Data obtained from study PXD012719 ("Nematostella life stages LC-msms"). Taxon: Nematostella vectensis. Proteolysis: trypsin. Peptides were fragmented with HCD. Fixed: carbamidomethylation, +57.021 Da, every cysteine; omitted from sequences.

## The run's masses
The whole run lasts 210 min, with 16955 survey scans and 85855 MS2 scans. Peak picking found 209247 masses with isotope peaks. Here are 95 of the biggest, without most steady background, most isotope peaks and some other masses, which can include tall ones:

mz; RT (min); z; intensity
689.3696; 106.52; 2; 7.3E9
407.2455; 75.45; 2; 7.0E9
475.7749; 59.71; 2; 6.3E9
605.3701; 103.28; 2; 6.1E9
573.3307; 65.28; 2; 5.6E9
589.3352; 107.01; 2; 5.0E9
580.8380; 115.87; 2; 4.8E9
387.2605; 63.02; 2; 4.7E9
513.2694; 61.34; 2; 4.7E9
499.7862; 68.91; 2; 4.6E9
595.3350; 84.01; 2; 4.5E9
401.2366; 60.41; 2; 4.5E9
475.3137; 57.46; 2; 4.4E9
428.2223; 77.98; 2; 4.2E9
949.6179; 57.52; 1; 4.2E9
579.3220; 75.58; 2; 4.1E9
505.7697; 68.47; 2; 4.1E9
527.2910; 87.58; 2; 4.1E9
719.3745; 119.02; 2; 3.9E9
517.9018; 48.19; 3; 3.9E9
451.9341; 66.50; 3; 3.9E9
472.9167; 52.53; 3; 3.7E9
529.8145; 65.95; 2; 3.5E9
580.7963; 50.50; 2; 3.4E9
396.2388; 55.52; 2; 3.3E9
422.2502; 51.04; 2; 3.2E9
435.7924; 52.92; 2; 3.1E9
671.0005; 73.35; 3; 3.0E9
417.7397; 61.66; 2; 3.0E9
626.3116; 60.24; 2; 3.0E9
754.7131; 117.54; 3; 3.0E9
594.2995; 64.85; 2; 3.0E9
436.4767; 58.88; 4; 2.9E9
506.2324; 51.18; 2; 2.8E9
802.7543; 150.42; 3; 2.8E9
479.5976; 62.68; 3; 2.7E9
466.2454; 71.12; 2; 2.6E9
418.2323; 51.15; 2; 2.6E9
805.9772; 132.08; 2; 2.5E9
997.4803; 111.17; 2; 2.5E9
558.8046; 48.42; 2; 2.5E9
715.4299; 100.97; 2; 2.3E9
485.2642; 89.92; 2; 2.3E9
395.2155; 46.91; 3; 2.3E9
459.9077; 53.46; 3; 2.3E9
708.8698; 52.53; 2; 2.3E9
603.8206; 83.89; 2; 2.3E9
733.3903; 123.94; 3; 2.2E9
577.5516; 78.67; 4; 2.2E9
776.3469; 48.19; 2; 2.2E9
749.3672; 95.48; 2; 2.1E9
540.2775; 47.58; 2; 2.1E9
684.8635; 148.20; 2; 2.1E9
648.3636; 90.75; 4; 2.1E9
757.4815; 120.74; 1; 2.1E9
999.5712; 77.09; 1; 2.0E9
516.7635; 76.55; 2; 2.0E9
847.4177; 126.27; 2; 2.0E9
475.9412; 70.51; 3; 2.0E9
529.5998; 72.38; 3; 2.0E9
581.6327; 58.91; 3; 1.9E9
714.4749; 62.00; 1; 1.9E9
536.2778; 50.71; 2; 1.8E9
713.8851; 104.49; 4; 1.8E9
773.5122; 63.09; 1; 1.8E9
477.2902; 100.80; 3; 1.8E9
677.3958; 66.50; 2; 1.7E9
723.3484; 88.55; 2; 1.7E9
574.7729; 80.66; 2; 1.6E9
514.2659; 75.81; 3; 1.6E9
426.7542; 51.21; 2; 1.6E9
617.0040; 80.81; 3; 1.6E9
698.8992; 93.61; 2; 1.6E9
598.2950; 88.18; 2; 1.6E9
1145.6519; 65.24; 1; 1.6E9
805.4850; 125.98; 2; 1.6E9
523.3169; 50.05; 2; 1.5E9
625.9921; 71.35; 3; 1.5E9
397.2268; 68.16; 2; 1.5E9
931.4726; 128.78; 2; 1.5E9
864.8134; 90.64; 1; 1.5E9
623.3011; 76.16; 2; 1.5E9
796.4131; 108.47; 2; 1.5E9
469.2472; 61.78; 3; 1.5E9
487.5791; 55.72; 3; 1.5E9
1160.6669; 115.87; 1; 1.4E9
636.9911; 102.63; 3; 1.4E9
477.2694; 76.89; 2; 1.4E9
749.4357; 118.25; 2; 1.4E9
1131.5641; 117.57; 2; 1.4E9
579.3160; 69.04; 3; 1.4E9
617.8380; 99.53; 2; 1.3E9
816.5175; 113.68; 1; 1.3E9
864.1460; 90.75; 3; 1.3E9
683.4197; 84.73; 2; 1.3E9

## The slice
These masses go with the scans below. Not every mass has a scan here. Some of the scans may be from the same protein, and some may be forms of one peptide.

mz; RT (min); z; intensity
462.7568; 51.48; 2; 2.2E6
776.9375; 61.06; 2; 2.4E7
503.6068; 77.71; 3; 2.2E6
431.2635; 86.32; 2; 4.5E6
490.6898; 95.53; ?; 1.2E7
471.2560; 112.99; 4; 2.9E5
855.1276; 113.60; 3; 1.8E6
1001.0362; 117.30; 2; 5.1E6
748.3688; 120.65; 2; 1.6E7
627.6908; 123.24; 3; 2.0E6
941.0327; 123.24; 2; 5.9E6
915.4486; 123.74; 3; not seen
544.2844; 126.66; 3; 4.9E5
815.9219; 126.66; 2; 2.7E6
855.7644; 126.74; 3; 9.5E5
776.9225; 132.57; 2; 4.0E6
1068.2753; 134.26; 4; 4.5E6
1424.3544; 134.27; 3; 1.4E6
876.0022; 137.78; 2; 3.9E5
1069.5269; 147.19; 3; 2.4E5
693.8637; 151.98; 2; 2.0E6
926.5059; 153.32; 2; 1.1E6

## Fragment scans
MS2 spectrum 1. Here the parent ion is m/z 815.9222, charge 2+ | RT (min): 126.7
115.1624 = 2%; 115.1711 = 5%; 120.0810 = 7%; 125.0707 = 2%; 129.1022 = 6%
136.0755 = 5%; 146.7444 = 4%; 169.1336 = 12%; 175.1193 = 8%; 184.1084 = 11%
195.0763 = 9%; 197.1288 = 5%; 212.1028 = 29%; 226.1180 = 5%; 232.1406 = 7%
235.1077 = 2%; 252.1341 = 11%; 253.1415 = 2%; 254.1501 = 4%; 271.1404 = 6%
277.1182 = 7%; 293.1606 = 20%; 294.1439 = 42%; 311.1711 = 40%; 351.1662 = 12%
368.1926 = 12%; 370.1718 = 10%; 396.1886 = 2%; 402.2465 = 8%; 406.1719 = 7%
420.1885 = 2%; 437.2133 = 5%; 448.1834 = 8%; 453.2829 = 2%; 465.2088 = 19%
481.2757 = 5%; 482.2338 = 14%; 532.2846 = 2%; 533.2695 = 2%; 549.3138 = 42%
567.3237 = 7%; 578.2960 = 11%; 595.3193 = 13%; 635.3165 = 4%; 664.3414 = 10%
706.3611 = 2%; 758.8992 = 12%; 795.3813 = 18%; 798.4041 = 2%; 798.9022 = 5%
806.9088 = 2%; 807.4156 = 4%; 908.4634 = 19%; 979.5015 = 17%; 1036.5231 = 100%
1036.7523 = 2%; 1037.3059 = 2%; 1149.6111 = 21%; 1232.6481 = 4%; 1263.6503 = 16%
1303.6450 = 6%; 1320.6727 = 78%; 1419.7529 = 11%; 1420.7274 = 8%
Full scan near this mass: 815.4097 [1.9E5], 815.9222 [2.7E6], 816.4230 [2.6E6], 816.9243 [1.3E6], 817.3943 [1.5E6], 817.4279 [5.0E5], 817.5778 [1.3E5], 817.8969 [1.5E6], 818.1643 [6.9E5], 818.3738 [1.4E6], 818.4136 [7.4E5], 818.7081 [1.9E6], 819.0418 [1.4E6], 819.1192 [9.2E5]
Fragment matches:
imm(F) 120.0810
internal-PV-CO 169.1336
y1 175.1193
a2 184.1084
b2-NH3 195.0763
internal-PV 197.1288
b2 212.1028
y2 232.1406
internal-PVG 254.1501
internal-VGN 271.1404
b3-H2O 293.1606
b3-NH3 294.1439
b3 311.1711
b4-NH3 351.1662
b4 368.1926
y4 402.2465
b5-NH3 465.2088
internal-PVGNI 481.2757
b5 482.2338
y5-NH3 532.2846
y5 549.3138
a6 567.3237
b6-NH3 578.2960
b6 595.3193
b7-NH3 635.3165
y6 664.3414
y15²⁺ 758.8992
y7 795.3813
prec-H2O²⁺ 806.9088
prec-NH3²⁺ 807.4156
y8 908.4634
y9 979.5015
y10 1036.5231
y11 1149.6111
y12 1263.6503
y13-NH3 1303.6450
y13 1320.6727
Suggested sequence: NPVGNIGALMDFGLGR [high, 99%]

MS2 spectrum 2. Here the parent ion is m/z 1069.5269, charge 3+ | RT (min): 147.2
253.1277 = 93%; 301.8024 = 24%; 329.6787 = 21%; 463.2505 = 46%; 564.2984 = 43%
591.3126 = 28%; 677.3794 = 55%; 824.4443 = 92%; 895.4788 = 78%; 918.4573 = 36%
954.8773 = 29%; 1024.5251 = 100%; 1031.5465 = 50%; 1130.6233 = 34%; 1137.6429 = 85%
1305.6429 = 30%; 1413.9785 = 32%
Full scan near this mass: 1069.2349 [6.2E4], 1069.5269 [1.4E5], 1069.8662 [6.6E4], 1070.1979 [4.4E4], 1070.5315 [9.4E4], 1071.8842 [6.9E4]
Fragment matches:
y4 463.2505
y5 564.2984
b5 591.3126
y6 677.3794
y7 824.4443
y8 895.4788
b8 918.4573
y9 1024.5251
b9 1031.5465
b10 1130.6233
Suggested sequence: KYDALVNNIVSTDMDFNQLEAFLTSQTK as its M+1 isotope [medium, 65%] or KYDALVNNIVSTDMDFN(deam)QLEAFLTSQTK [very low, 20%] or KYDALVNNIVSTDMDFNQ(deam)LEAFLTSQTK [very low, 5%]
A deamidated peptide is hard to tell from a heavier isotope of the unmodified one.

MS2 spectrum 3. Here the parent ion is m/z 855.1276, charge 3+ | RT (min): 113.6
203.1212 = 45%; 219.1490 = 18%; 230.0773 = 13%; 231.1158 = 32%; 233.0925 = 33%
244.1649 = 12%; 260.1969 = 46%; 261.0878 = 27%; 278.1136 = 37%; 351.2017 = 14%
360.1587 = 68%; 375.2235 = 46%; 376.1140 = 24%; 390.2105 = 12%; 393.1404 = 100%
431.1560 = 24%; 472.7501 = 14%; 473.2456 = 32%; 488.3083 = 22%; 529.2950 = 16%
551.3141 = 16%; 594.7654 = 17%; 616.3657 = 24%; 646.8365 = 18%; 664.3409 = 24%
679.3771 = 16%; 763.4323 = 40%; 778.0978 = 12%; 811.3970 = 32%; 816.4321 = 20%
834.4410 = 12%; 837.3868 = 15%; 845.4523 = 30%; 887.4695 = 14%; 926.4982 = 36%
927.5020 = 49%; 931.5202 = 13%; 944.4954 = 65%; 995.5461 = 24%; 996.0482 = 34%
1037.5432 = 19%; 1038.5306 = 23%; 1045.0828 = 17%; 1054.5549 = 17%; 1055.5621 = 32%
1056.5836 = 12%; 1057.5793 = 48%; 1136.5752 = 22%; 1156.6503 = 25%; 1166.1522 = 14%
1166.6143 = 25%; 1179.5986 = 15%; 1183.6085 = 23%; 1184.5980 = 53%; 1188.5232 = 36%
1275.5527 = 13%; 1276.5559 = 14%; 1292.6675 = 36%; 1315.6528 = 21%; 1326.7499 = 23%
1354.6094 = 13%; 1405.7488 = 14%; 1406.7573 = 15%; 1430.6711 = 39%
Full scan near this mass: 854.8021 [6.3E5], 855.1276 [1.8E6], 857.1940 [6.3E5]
Fragment matches:
a2 203.1212
b2 231.1158
y3 351.2017
b3 360.1587
y9²⁺ 472.7501
b4 473.2456
y10²⁺ 529.2950
y5 551.3141
b13²⁺ 646.8365
y6 679.3771
y7 816.4321
y8 887.4695
y18²⁺ 931.5202
y9 944.4954
y20²⁺ 995.5461
y20²⁺+i 996.0482
y21²⁺ 1045.0828
y10 1057.5793
b11 1136.5752
y11 1156.6503
y23²⁺ 1166.1522
b13 1292.6675
y13 1326.7499
b14 1405.7488
b14+i 1406.7573
Suggested sequence: MVEIVGAHDLAVGIVLGAHQSIGFK as its M+2 isotope [fairly high, 90%]

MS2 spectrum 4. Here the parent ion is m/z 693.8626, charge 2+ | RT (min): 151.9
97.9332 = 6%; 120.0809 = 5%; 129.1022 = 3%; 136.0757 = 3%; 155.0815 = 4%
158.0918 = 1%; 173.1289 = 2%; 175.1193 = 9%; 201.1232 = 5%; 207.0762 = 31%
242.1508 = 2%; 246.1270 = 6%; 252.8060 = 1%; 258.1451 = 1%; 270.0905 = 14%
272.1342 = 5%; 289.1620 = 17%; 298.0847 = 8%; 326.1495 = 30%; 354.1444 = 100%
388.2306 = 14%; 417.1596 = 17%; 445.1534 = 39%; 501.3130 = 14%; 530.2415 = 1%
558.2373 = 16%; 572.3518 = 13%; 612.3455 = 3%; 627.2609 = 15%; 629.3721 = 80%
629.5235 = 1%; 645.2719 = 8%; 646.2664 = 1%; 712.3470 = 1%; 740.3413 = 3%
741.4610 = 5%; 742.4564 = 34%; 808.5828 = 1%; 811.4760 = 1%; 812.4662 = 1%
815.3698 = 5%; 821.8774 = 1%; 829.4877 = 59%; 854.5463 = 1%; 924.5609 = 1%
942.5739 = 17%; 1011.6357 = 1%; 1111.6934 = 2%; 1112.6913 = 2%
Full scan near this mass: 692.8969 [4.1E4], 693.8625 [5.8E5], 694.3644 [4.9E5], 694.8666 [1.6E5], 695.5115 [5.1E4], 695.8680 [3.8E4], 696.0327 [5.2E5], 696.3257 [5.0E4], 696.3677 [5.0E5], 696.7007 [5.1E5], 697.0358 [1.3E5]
Fragment matches:
imm(Y) 136.0757
y1-NH3 158.0918
y1 175.1193
b1 207.0762
y6-NH3 612.3455
b4-H2O 627.2609
y6 629.3721
b4 645.2719
b5-H2O 740.3413
y7 742.4564
Suggested sequence: (carb)-YM(ox)KYIAAKPSR [low, 40%]

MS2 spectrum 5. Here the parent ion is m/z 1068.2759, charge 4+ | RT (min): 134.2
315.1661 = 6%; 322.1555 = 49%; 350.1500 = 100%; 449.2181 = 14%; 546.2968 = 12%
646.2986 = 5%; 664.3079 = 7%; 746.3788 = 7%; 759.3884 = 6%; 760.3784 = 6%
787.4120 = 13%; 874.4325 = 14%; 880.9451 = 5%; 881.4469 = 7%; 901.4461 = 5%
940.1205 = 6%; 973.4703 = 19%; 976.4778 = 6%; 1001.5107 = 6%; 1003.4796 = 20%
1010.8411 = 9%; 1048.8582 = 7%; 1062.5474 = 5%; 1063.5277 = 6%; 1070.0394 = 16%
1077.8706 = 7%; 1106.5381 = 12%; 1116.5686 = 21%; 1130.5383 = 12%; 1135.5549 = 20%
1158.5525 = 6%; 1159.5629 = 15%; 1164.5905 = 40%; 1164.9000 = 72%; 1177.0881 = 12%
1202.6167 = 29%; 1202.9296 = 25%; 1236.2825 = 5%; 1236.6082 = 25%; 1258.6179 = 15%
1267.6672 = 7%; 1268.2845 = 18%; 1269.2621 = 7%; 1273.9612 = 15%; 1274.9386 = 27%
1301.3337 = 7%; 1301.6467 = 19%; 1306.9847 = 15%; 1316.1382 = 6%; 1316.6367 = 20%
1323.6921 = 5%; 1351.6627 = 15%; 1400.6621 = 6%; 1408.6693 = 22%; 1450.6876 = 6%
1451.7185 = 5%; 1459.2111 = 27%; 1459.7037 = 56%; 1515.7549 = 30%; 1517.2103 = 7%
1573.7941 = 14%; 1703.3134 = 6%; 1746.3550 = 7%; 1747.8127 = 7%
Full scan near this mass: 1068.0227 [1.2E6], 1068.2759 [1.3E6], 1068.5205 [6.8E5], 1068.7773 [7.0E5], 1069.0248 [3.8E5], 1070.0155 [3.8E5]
Fragment matches:
internal-VNT 315.1661
a2 322.1555
b2 350.1500
b3 449.2181
y5 546.2968
b5-H2O 646.2986
b5 664.3079
y7 746.3788
b6-H2O 759.3884
b6-NH3 760.3784
y14²⁺ 787.4120
y8 874.4325
y24³⁺ 901.4461
y9 1003.4796
y27³⁺ 1010.8411
prec-NH3⁴⁺ 1063.5277
y30³⁺ 1106.5381
y10 1116.5686
y31³⁺ 1135.5549
y32³⁺ 1164.5905
y21²⁺ 1177.0881
y22²⁺ 1258.6179
y35³⁺ 1273.9612
y36³⁺ 1306.9847
y23²⁺ 1316.1382
y23²⁺+i 1316.6367
a12 1323.6921
b12 1351.6627
y25²⁺ 1408.6693
y26-NH3²⁺ 1450.6876
y26²⁺ 1459.2111
y26²⁺+i 1459.7037
y27²⁺ 1515.7549
y14 1573.7941
y32²⁺ 1746.3550
Suggested sequence: YWVNTLSSSSLLTNADYTNHQIADLSEKLEQAESQVGR as its M+2 isotope [high, 98%]

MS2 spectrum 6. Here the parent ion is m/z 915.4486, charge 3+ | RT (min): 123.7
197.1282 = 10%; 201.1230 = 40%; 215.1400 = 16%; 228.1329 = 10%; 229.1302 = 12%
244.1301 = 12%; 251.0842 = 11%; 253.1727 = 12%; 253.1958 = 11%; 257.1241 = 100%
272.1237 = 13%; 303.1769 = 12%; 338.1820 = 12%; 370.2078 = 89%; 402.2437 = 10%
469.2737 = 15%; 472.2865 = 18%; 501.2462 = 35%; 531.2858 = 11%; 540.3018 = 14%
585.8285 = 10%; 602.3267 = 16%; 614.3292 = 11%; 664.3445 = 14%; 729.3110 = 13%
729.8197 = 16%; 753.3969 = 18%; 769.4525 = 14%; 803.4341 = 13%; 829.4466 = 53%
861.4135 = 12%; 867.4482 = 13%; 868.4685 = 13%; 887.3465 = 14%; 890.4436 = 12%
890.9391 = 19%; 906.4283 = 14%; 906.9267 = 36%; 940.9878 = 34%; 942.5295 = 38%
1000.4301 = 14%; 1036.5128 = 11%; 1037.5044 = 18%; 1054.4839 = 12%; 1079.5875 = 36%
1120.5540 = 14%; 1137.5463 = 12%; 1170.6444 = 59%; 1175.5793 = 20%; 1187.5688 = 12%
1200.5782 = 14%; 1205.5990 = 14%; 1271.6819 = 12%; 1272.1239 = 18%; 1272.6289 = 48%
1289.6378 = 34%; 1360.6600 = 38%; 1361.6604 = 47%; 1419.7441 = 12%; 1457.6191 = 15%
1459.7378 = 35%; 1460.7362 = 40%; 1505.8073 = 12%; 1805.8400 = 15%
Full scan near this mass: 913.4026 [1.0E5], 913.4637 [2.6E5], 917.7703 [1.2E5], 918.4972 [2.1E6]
Fragment matches:
b2 201.1230
y4-NH3²⁺ 228.1329
y4 472.2865
y11²⁺ 585.8285
y14²⁺ 753.3969
y16²⁺ 867.4482
y17²⁺ 940.9878
y11 1170.6444
y12 1271.6819
y23²⁺ 1272.1239
y23²⁺+i 1272.6289
y14 1505.8073
Suggested sequence: TVSSMDELFEVSFTPLSESGKPLSR as its M+1 isotope [fairly high, 90%]

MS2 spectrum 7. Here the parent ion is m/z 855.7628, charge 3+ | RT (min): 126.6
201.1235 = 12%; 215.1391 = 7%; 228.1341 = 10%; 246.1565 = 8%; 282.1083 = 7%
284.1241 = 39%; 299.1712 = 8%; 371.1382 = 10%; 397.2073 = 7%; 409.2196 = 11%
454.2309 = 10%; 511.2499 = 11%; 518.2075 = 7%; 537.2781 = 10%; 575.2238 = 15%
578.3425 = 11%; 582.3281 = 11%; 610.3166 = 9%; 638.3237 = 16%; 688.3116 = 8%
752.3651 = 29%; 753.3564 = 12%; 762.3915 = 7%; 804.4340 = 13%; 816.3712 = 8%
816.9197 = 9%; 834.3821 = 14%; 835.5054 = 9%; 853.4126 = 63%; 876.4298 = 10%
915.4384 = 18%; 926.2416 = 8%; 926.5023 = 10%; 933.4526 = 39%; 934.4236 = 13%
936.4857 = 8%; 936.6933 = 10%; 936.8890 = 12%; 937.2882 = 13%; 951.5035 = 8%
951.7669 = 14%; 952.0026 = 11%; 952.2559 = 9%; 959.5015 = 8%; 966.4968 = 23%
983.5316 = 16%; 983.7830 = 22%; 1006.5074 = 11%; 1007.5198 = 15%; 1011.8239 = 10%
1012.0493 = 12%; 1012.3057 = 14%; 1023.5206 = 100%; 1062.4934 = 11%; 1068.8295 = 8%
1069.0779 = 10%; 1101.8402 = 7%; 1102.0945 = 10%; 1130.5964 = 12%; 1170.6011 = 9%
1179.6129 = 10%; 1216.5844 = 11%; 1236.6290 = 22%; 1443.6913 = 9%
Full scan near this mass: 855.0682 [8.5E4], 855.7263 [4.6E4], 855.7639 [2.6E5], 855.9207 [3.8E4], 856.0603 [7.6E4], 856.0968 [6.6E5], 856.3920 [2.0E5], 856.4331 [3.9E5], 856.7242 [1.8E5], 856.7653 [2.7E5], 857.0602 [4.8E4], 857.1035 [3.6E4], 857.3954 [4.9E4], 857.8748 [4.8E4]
Fragment matches:
internal-LT 215.1391
internal-QV 228.1341
y2 246.1565
internal-PAD 284.1241
internal-GLQ 299.1712
b4-H2O 371.1382
internal-PADL 397.2073
y3 409.2196
internal-PADLG 454.2309
internal-PADLGG 511.2499
b5-H2O 518.2075
y4 537.2781
b6-H2O 575.2238
y5 638.3237
b7-H2O 688.3116
y6 752.3651
b8-H2O 816.3712
y16²⁺ 816.9197
b8 834.3821
y7 853.4126
b9-H2O 915.4384
b9 933.4526
y8 966.4968
y9-NH3 1006.5074
y9 1023.5206
y11 1179.6129
y12 1236.6290
b15 1443.6913
Suggested sequence: EMGAFGLQVPADLGGVGLTNTQYAR [high, 99%]

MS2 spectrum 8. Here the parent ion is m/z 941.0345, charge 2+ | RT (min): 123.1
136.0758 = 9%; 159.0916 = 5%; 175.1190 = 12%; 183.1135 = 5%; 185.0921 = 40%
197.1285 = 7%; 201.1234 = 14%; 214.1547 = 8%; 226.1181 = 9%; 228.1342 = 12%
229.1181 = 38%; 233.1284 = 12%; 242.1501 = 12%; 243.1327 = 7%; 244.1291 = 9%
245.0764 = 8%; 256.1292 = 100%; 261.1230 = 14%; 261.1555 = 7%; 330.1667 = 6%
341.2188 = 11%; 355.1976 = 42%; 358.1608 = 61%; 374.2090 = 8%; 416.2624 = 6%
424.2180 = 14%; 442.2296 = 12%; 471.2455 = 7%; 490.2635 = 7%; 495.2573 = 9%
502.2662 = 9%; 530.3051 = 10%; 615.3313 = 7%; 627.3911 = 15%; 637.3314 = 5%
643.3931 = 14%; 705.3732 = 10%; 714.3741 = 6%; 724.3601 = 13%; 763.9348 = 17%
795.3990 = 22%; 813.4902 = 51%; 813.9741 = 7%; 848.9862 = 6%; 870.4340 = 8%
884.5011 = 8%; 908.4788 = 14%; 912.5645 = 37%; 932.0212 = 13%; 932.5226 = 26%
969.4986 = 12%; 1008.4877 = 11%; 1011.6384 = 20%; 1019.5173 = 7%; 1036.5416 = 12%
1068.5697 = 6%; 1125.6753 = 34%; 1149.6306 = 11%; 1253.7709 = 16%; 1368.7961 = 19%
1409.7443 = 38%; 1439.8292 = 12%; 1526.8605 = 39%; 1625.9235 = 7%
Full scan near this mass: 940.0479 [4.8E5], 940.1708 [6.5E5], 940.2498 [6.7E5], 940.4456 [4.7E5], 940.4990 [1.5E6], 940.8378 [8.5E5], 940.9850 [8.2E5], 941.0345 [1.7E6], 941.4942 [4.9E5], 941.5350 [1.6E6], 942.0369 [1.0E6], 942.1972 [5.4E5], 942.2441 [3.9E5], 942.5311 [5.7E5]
Fragment matches:
y1 175.1190
b2 185.0921
a3 228.1342
internal-AAV 242.1501
internal-DK 244.1291
b3 256.1292
internal-LLN 341.2188
b4 355.1976
y4 416.2624
b5-H2O 424.2180
b5 442.2296
b6-H2O 495.2573
y5 530.3051
y12²⁺ 627.3911
y6 643.3931
y15²⁺ 763.9348
y8 813.4902
y17²⁺ 848.9862
b9 870.4340
y18²⁺ 884.5011
y9 912.5645
prec-H2O²⁺ 932.0212
prec-NH3²⁺ 932.5226
b10 969.4986
y10 1011.6384
b11 1068.5697
y11 1125.6753
y12 1253.7709
y13 1368.7961
y14 1439.8292
y15 1526.8605
y16 1625.9235
Suggested sequence: (ac)-AAAVSADKNVVGLLNGLAR [high, 99%]
Probable co-eluting peptide: LDELPYLQIASFTQNK/2 at m/z 940.50, with b2 229.1181, y2 261.1555, b3 358.1608, b4 471.2455, y4 490.2635, y5 637.3314, y6 724.3601, y7 795.3990, y8 908.4788, y9 1036.5416, y10 1149.6306, y12 1409.7443

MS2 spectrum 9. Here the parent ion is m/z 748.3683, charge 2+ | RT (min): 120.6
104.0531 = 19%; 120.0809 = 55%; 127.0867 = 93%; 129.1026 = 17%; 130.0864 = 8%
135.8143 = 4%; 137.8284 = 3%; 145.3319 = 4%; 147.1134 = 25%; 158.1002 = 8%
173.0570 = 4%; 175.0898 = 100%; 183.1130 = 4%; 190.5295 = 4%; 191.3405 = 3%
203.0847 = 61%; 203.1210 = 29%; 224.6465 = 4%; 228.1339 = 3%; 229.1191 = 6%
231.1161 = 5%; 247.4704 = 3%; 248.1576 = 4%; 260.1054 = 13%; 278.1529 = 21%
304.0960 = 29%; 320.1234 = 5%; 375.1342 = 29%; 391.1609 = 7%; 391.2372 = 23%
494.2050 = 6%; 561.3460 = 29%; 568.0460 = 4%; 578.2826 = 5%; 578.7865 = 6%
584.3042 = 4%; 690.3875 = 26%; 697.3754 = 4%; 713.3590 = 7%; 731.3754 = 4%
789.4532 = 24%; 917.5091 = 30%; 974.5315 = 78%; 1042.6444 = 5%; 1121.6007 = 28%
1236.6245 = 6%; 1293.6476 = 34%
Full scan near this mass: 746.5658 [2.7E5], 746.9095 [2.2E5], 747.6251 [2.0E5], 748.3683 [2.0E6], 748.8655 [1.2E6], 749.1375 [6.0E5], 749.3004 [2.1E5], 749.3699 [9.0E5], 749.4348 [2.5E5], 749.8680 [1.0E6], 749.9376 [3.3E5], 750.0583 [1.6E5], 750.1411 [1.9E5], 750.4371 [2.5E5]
Fragment matches:
imm(M) 104.0531
imm(F) 120.0809
y1-H2O 129.1026
y1-NH3 130.0864
y1 147.1134
internal-GD 173.0570
a2 175.0898
b2 203.0847
internal-GAV 228.1339
internal-VE 229.1191
b3 260.1054
y2 278.1529
internal-MGD 304.0960
internal-GDF 320.1234
b4 375.1342
y3 391.2372
y5 561.3460
y6 690.3875
y7 789.4532
y9 917.5091
y10 974.5315
y11 1121.6007
y12 1236.6245
y13 1293.6476
Suggested sequence: AMGDFGGAVEGLLMK [high, 99%]

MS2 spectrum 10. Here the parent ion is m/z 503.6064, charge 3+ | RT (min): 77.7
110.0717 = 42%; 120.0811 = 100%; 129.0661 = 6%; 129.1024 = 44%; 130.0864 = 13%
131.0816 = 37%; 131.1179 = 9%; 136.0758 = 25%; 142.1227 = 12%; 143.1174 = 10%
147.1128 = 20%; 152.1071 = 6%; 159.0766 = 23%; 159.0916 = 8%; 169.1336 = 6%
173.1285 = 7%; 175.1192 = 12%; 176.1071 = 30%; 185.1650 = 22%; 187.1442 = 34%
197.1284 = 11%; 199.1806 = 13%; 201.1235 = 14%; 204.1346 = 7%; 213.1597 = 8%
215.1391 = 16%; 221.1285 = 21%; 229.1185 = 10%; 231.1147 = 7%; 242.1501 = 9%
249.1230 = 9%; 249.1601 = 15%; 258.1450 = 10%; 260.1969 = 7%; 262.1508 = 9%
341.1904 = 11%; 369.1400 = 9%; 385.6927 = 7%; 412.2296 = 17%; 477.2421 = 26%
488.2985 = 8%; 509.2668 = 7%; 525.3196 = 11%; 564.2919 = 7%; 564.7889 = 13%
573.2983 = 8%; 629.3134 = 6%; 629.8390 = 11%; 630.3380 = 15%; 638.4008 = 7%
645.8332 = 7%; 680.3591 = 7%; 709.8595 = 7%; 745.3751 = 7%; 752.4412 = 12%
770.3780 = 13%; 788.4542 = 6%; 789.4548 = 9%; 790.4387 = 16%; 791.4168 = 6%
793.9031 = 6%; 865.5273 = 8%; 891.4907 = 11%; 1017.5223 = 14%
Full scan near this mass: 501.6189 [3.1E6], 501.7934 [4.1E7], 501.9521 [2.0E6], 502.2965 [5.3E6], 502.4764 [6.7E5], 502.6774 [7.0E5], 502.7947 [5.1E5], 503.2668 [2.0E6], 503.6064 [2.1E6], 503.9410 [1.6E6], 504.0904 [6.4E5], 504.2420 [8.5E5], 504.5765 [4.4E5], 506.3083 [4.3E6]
Fragment matches:
imm(H) 110.0717
y1-H2O 129.1024
y1-NH3 130.0864
a2 131.0816
y1 147.1128
b2 159.0766
y2 204.1346
b3 258.1450
y3 341.1904
y4 412.2296
y5 525.3196
y6 638.4008
y7 752.4412
y8 865.5273
Suggested sequence: SAVEEQLNLIAHGK [high, 99%]

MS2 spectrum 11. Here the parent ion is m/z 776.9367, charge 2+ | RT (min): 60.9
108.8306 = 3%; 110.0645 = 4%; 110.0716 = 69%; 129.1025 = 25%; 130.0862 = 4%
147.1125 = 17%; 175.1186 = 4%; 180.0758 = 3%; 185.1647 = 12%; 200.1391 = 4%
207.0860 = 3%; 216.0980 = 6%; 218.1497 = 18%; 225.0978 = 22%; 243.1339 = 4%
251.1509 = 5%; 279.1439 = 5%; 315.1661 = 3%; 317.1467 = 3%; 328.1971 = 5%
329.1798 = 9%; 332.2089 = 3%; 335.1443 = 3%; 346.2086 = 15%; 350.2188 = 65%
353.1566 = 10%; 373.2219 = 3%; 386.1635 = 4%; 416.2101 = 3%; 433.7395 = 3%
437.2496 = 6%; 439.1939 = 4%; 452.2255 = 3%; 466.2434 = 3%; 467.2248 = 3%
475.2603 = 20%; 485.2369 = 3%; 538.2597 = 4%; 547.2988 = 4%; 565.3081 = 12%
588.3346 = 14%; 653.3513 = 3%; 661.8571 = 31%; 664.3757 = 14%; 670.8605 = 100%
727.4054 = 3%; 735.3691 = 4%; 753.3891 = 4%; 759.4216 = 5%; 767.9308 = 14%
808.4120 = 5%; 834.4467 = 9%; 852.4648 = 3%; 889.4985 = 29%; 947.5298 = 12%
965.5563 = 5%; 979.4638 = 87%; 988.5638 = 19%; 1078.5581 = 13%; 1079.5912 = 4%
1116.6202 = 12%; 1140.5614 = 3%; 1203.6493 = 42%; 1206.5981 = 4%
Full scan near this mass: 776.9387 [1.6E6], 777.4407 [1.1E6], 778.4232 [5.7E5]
Fragment matches:
imm(H) 110.0716
y1 175.1186
b2 251.1509
internal-STQ 317.1467
b3-H2O 332.2089
b3 350.2188
b4 437.2496
b7-H2O 735.3691
b7 753.3891
prec-H2O²⁺ 767.9308
b10 1079.5912
y10 1116.6202
y11 1203.6493
Suggested sequence: HLVSSTQRIGDALR [very low, 25%]

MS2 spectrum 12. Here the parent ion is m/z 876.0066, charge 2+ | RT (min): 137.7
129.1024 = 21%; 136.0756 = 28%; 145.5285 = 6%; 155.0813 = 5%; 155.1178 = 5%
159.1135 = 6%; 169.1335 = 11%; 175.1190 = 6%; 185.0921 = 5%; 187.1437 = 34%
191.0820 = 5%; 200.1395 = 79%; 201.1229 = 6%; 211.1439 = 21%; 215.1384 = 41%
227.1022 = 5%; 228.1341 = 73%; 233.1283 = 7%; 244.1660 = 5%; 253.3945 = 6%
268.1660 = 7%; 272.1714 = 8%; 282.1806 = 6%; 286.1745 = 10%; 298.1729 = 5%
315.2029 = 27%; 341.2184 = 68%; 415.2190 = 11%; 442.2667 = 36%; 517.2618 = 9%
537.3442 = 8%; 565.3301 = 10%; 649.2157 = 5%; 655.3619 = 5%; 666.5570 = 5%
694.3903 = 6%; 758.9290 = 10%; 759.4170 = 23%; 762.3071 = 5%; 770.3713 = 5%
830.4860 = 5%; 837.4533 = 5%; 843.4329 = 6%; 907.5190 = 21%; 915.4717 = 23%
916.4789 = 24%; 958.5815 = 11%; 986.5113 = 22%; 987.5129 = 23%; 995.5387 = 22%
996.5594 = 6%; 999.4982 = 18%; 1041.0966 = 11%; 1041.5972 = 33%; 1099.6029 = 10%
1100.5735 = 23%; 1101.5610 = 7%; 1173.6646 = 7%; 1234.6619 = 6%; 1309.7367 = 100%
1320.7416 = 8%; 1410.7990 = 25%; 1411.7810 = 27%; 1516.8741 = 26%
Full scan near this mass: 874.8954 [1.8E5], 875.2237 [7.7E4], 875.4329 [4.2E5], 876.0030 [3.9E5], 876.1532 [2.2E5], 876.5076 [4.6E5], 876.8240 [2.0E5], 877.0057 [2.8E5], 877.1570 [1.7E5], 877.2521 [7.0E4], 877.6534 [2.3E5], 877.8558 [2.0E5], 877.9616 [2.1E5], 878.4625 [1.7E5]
Fragment matches:
y1-H2O 129.1024
internal-LT-CO 187.1437
a2 200.1395
y2-NH3 201.1229
internal-PL 211.1439
internal-LT 215.1384
b2 228.1341
y3-NH3 298.1729
y3 315.2029
b3 341.2184
b4 442.2667
y5 517.2618
y9 915.4717
y9+i 916.4789
y10 986.5113
y10+i 987.5129
y11 1099.6029
y13 1309.7367
Suggested sequence: NLLTPLLAGVLESDPAK [fairly high, 90%]

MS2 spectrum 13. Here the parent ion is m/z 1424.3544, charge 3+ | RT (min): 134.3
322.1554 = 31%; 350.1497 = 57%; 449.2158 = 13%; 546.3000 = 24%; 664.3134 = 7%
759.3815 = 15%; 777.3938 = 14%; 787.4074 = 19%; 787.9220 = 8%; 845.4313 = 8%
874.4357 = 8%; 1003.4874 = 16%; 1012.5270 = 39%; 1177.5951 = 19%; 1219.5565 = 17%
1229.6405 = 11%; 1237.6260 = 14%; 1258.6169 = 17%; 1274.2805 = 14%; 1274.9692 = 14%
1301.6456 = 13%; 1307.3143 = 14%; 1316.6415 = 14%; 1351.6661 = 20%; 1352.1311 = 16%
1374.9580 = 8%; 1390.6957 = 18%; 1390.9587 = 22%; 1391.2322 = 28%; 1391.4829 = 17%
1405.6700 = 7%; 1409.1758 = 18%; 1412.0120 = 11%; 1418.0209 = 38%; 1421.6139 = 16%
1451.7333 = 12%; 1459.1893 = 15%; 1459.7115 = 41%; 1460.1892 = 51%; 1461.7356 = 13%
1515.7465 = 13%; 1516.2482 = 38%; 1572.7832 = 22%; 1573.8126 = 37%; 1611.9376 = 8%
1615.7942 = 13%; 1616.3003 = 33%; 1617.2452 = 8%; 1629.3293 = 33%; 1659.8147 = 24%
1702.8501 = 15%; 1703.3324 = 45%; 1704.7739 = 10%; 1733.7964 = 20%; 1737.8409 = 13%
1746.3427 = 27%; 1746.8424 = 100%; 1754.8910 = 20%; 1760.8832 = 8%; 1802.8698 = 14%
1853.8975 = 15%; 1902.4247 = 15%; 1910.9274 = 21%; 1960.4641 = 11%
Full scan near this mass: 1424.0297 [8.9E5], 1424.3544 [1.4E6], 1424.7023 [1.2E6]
Fragment matches:
a2 322.1554
b2 350.1497
b3 449.2158
y5 546.3000
b5 664.3134
b6-H2O 759.3815
b6 777.3938
y14²⁺ 787.4074
y8 874.4357
y9 1003.4874
y21²⁺ 1177.5951
y35³⁺ 1274.2805
y36³⁺ 1307.3143
y23²⁺ 1316.6415
b12 1351.6661
y24²⁺ 1352.1311
y25²⁺ 1409.1758
prec-NH3³⁺ 1418.0209
y26²⁺ 1459.7115
y27²⁺ 1516.2482
y28²⁺ 1572.7832
y14 1573.8126
y29²⁺ 1616.3003
y30²⁺ 1659.8147
y31²⁺ 1703.3324
y32-H2O²⁺ 1737.8409
y32²⁺ 1746.8424
y34²⁺ 1853.8975
y35-NH3²⁺ 1902.4247
y35²⁺ 1910.9274
y36²⁺ 1960.4641
Suggested sequence: YWVNTLSSSSLLTNADYTN(deam)HQIADLSEKLEQAESQVGR as its M+2 isotope [low, 45%] or YWVNTLSSSSLLTN(deam)ADYTNHQIADLSEKLEQAESQVGR as its M+2 isotope [very low, 25%] or YWVNTLSSSSLLTNADYTNHQ(deam)IADLSEKLEQAESQVGR as its M+2 isotope [very low, 15%]

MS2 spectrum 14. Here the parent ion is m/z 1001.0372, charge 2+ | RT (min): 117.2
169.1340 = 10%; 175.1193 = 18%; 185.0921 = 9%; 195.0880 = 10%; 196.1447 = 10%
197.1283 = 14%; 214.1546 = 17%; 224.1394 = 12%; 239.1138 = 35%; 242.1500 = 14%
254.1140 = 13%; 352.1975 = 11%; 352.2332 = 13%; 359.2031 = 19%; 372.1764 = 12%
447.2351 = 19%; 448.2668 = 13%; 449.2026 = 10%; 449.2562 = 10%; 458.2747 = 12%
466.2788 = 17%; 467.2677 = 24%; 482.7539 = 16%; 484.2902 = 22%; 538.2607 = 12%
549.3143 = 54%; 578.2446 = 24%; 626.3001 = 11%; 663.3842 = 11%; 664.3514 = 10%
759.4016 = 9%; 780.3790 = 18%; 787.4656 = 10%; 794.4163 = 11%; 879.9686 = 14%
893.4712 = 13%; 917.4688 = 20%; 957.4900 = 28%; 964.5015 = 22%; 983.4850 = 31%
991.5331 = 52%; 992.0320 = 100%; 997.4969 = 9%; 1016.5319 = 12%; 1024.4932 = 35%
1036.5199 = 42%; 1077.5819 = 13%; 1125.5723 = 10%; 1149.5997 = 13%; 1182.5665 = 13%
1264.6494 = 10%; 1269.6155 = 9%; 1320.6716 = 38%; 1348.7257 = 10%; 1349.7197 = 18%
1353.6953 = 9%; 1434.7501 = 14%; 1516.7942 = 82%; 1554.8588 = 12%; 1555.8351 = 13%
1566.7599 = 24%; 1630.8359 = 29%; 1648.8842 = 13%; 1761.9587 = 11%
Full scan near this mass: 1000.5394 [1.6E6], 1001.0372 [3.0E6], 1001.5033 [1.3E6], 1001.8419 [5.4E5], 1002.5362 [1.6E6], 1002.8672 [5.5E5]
Fragment matches:
internal-PV-CO 169.1340
y1 175.1193
internal-PV 197.1283
a2 214.1546
b2-H2O 224.1394
b2 242.1500
b3-H2O 352.2332
b4-H2O 466.2788
b4 484.2902
y5 549.3143
b6-NH3 663.3842
y17²⁺ 879.9686
prec-H2O²⁺ 991.5331
prec-NH3²⁺ 992.0320
y10 1036.5199
y11 1149.5997
y13 1320.6716
b14-NH3 1434.7501
y15 1516.7942
y16 1630.8359
Suggested sequence: QLKNPVGNIGALMDFGLGR as its M+1 isotope [high, 99%]

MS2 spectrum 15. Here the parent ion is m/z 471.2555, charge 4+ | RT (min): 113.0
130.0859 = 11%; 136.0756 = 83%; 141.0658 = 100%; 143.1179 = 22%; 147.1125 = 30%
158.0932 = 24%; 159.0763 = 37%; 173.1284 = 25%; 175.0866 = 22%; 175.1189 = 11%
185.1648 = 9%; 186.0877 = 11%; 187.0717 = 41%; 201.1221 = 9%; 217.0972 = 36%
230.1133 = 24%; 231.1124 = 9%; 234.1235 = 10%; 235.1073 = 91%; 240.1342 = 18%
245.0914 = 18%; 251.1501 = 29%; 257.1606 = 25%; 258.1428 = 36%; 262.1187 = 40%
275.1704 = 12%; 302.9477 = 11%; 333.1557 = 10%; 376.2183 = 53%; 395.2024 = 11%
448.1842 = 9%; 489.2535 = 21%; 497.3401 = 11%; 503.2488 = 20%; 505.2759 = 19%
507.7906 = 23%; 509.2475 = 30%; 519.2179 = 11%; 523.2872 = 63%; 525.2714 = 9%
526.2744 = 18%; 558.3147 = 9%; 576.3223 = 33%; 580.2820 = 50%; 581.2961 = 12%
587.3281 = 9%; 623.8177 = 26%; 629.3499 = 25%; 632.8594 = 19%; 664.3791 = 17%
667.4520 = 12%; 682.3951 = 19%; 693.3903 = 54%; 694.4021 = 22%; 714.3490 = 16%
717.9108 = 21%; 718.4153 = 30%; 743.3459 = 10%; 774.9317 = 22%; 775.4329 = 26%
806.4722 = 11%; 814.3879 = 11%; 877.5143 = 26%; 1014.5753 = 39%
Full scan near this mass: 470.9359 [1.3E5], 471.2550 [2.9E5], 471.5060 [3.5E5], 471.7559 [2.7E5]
Fragment matches:
y1-NH3 130.0859
y1 147.1125
internal-NA-CO 158.0932
a2 159.0763
internal-NA 186.0877
b2 187.0717
internal-TQ 230.1133
internal-FN-CO 234.1235
internal-LH 251.1501
y2-H2O 257.1606
y2-NH3 258.1428
internal-FN 262.1187
y2 275.1704
internal-FNA 333.1557
y3 376.2183
b4 448.1842
b9²⁺ 503.2488
y4-H2O 505.2759
y9²⁺ 507.7906
b5 519.2179
y4 523.2872
y10²⁺ 576.3223
b12²⁺ 623.8177
y11²⁺ 632.8594
y12²⁺ 682.3951
y6 693.3903
b7-NH3 714.3490
y13²⁺ 717.9108
y13²⁺+i 718.4153
y14²⁺ 774.9317
y14²⁺+i 775.4329
y7 806.4722
y8 877.5143
y9 1014.5753
Suggested sequence: ADFNAVLHHAIGIFTQK [high, 99%]

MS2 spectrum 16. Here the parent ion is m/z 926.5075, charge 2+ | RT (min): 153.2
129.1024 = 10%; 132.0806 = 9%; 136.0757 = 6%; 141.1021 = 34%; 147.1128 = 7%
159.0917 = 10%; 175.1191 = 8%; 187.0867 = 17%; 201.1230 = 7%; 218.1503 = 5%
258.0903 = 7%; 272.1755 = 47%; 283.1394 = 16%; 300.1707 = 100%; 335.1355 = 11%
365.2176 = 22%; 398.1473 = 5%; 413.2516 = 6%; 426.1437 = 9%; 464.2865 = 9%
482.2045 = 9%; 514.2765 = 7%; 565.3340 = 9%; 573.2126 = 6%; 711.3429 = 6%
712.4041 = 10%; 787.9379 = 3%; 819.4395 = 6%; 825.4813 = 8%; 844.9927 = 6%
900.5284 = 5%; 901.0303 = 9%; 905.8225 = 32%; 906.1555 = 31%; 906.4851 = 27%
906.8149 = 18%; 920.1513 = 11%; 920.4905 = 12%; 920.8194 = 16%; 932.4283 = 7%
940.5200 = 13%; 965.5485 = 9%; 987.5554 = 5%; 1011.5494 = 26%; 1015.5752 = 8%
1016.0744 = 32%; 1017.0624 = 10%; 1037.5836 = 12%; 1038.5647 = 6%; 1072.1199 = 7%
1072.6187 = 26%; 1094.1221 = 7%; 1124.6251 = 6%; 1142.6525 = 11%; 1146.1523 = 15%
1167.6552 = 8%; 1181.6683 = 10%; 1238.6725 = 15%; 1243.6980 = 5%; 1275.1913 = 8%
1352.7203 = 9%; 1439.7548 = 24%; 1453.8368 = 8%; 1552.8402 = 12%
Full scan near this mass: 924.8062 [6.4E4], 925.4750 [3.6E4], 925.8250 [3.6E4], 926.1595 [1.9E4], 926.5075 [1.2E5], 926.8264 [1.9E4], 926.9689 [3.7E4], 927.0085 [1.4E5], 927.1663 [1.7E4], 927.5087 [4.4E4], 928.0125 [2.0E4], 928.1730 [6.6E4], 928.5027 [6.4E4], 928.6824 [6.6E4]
Fragment matches:
y1-H2O 129.1024
y1 147.1128
imm(W) 159.0917
y2-NH3 201.1230
y2 218.1503
a2 272.1755
b2 300.1707
y3 365.2176
b3 413.2516
y4 464.2865
y5 565.3340
b7-NH3 711.3429
y6 712.4041
y7 825.4813
y8 940.5200
y9 1011.5494
y10 1124.6251
y11 1181.6683
y12 1238.6725
y13 1352.7203
y14 1439.7548
y15 1552.8402
Suggested sequence: LWISNGGIADIFTVFAK [high, 99%]

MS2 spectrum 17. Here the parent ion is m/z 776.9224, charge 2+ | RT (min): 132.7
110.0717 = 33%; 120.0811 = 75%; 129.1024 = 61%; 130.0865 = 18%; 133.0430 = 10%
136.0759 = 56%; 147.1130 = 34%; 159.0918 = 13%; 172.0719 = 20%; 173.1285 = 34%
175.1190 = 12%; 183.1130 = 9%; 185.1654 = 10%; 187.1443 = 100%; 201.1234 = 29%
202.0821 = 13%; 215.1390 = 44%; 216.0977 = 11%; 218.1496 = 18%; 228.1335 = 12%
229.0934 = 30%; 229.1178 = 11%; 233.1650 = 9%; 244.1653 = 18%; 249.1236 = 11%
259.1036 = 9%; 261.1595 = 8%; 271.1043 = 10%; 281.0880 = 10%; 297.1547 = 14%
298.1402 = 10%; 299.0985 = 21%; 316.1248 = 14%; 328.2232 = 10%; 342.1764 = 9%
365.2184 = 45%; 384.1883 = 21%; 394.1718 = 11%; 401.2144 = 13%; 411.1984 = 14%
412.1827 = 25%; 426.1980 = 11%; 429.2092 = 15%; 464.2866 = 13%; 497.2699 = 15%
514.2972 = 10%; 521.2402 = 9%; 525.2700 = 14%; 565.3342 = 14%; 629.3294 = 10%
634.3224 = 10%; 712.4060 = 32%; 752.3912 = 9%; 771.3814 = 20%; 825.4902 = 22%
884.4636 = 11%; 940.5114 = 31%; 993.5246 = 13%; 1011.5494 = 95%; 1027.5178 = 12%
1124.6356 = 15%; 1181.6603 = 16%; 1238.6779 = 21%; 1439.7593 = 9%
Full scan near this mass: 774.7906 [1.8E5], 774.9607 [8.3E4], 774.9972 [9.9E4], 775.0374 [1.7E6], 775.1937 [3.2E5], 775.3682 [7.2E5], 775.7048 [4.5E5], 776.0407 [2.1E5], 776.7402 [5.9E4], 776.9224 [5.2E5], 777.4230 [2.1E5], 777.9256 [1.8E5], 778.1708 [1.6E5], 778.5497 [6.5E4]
Compared with scan 16, the neutral mass is about 299.17 Da lighter. Shared peaks include scan 16's y6, y7, y8, y9, y10, y11, y12 and y14.
Fragment matches:
imm(F) 120.0811
y1-H2O 129.1024
y1-NH3 130.0865
y1 147.1130
internal-NG 172.0719
a2 173.1285
b2-H2O 183.1130
b2 201.1234
internal-SN 202.0821
y2 218.1496
internal-GGI 228.1335
internal-NGG 229.0934
internal-DI 229.1178
internal-IF-CO 233.1650
internal-FT 249.1236
internal-SNG 259.1036
internal-IF 261.1595
b3-H2O 297.1547
b3-NH3 298.1402
internal-SNGG 316.1248
internal-NGGI 342.1764
y3 365.2184
a5 401.2144
b5-H2O 411.1984
b5-NH3 412.1827
b5 429.2092
y4 464.2866
y9-H2O²⁺ 497.2699
b6-NH3 525.2700
y5 565.3342
y6 712.4060
y7 825.4902
y8 940.5114
y9 1011.5494
y10 1124.6356
y11 1181.6603
y12 1238.6779
y14 1439.7593
Suggested sequence: ISNGGIADIFTVFAK [high, 99%]

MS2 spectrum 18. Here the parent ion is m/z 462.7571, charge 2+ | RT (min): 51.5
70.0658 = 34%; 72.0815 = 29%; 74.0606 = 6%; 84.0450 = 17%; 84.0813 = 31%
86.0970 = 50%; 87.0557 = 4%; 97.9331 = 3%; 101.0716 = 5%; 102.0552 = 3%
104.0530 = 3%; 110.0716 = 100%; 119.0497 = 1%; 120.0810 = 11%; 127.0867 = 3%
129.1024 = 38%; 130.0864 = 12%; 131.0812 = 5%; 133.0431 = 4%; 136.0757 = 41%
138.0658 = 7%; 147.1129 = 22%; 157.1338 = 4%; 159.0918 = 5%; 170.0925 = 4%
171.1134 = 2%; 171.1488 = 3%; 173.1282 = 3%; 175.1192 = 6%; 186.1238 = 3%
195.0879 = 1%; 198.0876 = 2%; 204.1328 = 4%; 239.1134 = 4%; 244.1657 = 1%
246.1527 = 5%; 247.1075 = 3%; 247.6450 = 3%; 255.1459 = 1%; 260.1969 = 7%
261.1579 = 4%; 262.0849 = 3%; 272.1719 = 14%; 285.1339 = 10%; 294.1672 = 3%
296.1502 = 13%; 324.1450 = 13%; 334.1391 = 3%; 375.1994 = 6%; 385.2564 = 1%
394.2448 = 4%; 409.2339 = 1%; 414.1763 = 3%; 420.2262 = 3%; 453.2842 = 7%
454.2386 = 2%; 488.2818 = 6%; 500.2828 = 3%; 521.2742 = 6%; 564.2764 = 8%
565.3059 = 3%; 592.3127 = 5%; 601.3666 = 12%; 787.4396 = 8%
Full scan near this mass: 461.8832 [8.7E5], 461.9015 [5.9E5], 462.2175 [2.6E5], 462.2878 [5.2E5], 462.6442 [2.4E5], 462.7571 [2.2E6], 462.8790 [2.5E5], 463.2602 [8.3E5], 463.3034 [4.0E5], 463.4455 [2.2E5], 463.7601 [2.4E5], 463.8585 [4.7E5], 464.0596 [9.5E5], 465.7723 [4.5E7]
Fragment matches:
imm(K-NH3) 84.0813
imm(L/I) 86.0970
imm(N) 87.0557
imm(H) 110.0716
y1-H2O 129.1024
y1-NH3 130.0864
y1 147.1129
imm(W) 159.0918
y2-H2O 186.1238
y2 204.1328
y3 261.1579
a2 296.1502
b2 324.1450
y4 375.1994
a3 409.2339
prec-NH3²⁺ 454.2386
y5 488.2818
y6 601.3666
y7 787.4396
Suggested sequence: HWILNGGK [high, 99%]
Probable co-eluting peptide: FHESQYATCLK/3 at m/z 461.88, with y2 260.1969, b2 285.1339, b3 414.1763, y3 420.2262, y4 521.2742, y5 592.3127

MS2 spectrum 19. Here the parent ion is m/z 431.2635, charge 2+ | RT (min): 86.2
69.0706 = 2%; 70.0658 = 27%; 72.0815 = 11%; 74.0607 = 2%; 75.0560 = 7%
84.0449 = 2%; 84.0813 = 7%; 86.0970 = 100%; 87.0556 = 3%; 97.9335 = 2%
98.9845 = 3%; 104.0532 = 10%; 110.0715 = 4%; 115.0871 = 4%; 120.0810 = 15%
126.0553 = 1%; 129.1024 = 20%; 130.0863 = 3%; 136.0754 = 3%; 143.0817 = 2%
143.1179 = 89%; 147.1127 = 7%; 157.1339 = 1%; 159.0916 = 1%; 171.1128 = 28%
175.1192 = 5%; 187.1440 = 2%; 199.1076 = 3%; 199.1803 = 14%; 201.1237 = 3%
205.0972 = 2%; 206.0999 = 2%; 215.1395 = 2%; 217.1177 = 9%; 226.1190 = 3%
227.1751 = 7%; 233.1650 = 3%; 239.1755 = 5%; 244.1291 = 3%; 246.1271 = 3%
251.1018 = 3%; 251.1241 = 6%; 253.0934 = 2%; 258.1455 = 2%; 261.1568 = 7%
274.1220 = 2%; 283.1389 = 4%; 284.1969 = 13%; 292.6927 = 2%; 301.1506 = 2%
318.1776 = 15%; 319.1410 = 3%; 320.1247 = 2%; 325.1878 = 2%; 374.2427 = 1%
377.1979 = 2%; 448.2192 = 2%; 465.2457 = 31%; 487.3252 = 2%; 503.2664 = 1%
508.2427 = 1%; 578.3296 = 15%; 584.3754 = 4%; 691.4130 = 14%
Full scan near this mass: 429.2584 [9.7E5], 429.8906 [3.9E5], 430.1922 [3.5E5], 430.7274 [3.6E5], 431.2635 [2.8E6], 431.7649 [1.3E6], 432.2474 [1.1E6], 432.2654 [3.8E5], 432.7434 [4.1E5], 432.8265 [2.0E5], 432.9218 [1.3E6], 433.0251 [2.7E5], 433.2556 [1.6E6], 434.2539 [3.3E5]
Fragment matches:
imm(K-NH3) 84.0813
imm(L/I) 86.0970
imm(N) 87.0556
imm(F) 120.0810
y1-H2O 129.1024
y1-NH3 130.0863
a2 143.1179
y1 147.1127
b2 171.1128
internal-IL-CO 199.1803
internal-FG 205.0972
internal-IL 227.1751
y2-NH3 244.1291
y2 261.1568
b3 284.1969
y3-NH3 301.1506
y3 318.1776
internal-FGN 319.1410
internal-LLF 374.2427
y4-NH3 448.2192
y4 465.2457
internal-ILLF 487.3252
y5 578.3296
y6 691.4130
Suggested sequence: GILLFGNK [high, 99%]

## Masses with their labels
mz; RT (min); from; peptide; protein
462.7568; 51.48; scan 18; HWILNGGK; Very long-chain specific acyl-CoA dehydrogenase, mitochondrial (A7SA87)
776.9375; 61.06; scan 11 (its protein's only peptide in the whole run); HLVSSTQRIGDALR (only a guess); Uncharacterized protein (A7SPT0), if the peptide is right (rests on one peptide)
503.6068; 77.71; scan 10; SAVEEQLNLIAHGK; DNA topoisomerase (A7RW77)
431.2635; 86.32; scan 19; GILLFGNK; Very long-chain specific acyl-CoA dehydrogenase, mitochondrial (A7SA87)
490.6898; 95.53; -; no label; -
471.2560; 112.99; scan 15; ADFNAVLHHAIGIFTQK; DNA topoisomerase (A7RW77)
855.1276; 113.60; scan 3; MVEIVGAHDLAVGIVLGAHQSIGFK as its M+2 isotope; Very long-chain specific acyl-CoA dehydrogenase, mitochondrial (A7SA87)
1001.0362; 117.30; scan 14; QLKNPVGNIGALMDFGLGR as its M+1 isotope; Very long-chain specific acyl-CoA dehydrogenase, mitochondrial (A7SA87)
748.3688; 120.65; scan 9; AMGDFGGAVEGLLMK; Very long-chain specific acyl-CoA dehydrogenase, mitochondrial (A7SA87)
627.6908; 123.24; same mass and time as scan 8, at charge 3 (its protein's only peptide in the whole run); (ac)-AAAVSADKNVVGLLNGLAR; COMM domain-containing protein 1 (A7T4R6) (rests on one peptide)
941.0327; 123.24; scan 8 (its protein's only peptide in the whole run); (ac)-AAAVSADKNVVGLLNGLAR; COMM domain-containing protein 1 (A7T4R6) (rests on one peptide)
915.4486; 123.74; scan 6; TVSSMDELFEVSFTPLSESGKPLSR as its M+1 isotope; DNA topoisomerase (A7RW77)
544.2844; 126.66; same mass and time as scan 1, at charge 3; NPVGNIGALMDFGLGR; Very long-chain specific acyl-CoA dehydrogenase, mitochondrial (A7SA87)
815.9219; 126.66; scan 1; NPVGNIGALMDFGLGR; Very long-chain specific acyl-CoA dehydrogenase, mitochondrial (A7SA87)
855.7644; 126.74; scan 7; EMGAFGLQVPADLGGVGLTNTQYAR; Very long-chain specific acyl-CoA dehydrogenase, mitochondrial (A7SA87)
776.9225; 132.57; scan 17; ISNGGIADIFTVFAK; Very long-chain specific acyl-CoA dehydrogenase, mitochondrial (A7SA87)
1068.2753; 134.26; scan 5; YWVNTLSSSSLLTNADYTNHQIADLSEKLEQAESQVGR as its M+2 isotope; COP9 signalosome complex subunit 5 (A7RVE8)
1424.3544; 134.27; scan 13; YWVNTLSSSSLLTNADYTN(deam)HQIADLSEKLEQAESQVGR as its M+2 isotope (uncertain); COP9 signalosome complex subunit 5 (A7RVE8)
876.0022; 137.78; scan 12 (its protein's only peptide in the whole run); NLLTPLLAGVLESDPAK; IKK (E5G603) (rests on one peptide)
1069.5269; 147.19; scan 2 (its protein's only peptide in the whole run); KYDALVNNIVSTDMDFNQLEAFLTSQTK as its M+1 isotope (uncertain); COMM domain-containing protein 1 (A7T4R6) (rests on one peptide)
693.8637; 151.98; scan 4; (carb)-YM(ox)KYIAAKPSR (only a guess); DNA topoisomerase (A7RW77), if the peptide is right
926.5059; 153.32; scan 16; LWISNGGIADIFTVFAK; Very long-chain specific acyl-CoA dehydrogenase, mitochondrial (A7SA87)

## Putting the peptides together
- Scans 1, 3, 7, 9, 14, 16, 17, 18 and 19: 9 peptides of Very long-chain specific acyl-CoA dehydrogenase, mitochondrial (NEMVEDRAFT_v1g226991, A7SA87). These scans cover residues 64-121, 166-190, 416-434 and 465-479 of its 580 residues.
- Scans 2 and 8: 2 peptides of COMM domain-containing protein 1 (NEMVEDRAFT_v1g222319, A7T4R6). These scans cover residues 2-20 and 53-80 of its 180 residues.
- Scans 6, 10 and 15: 3 peptides of DNA topoisomerase (NEMVEDRAFT_v1g182679, A7RW77). These scans cover residues 560-590 and 597-621 of its 856 residues. Scan 4 may belong here too.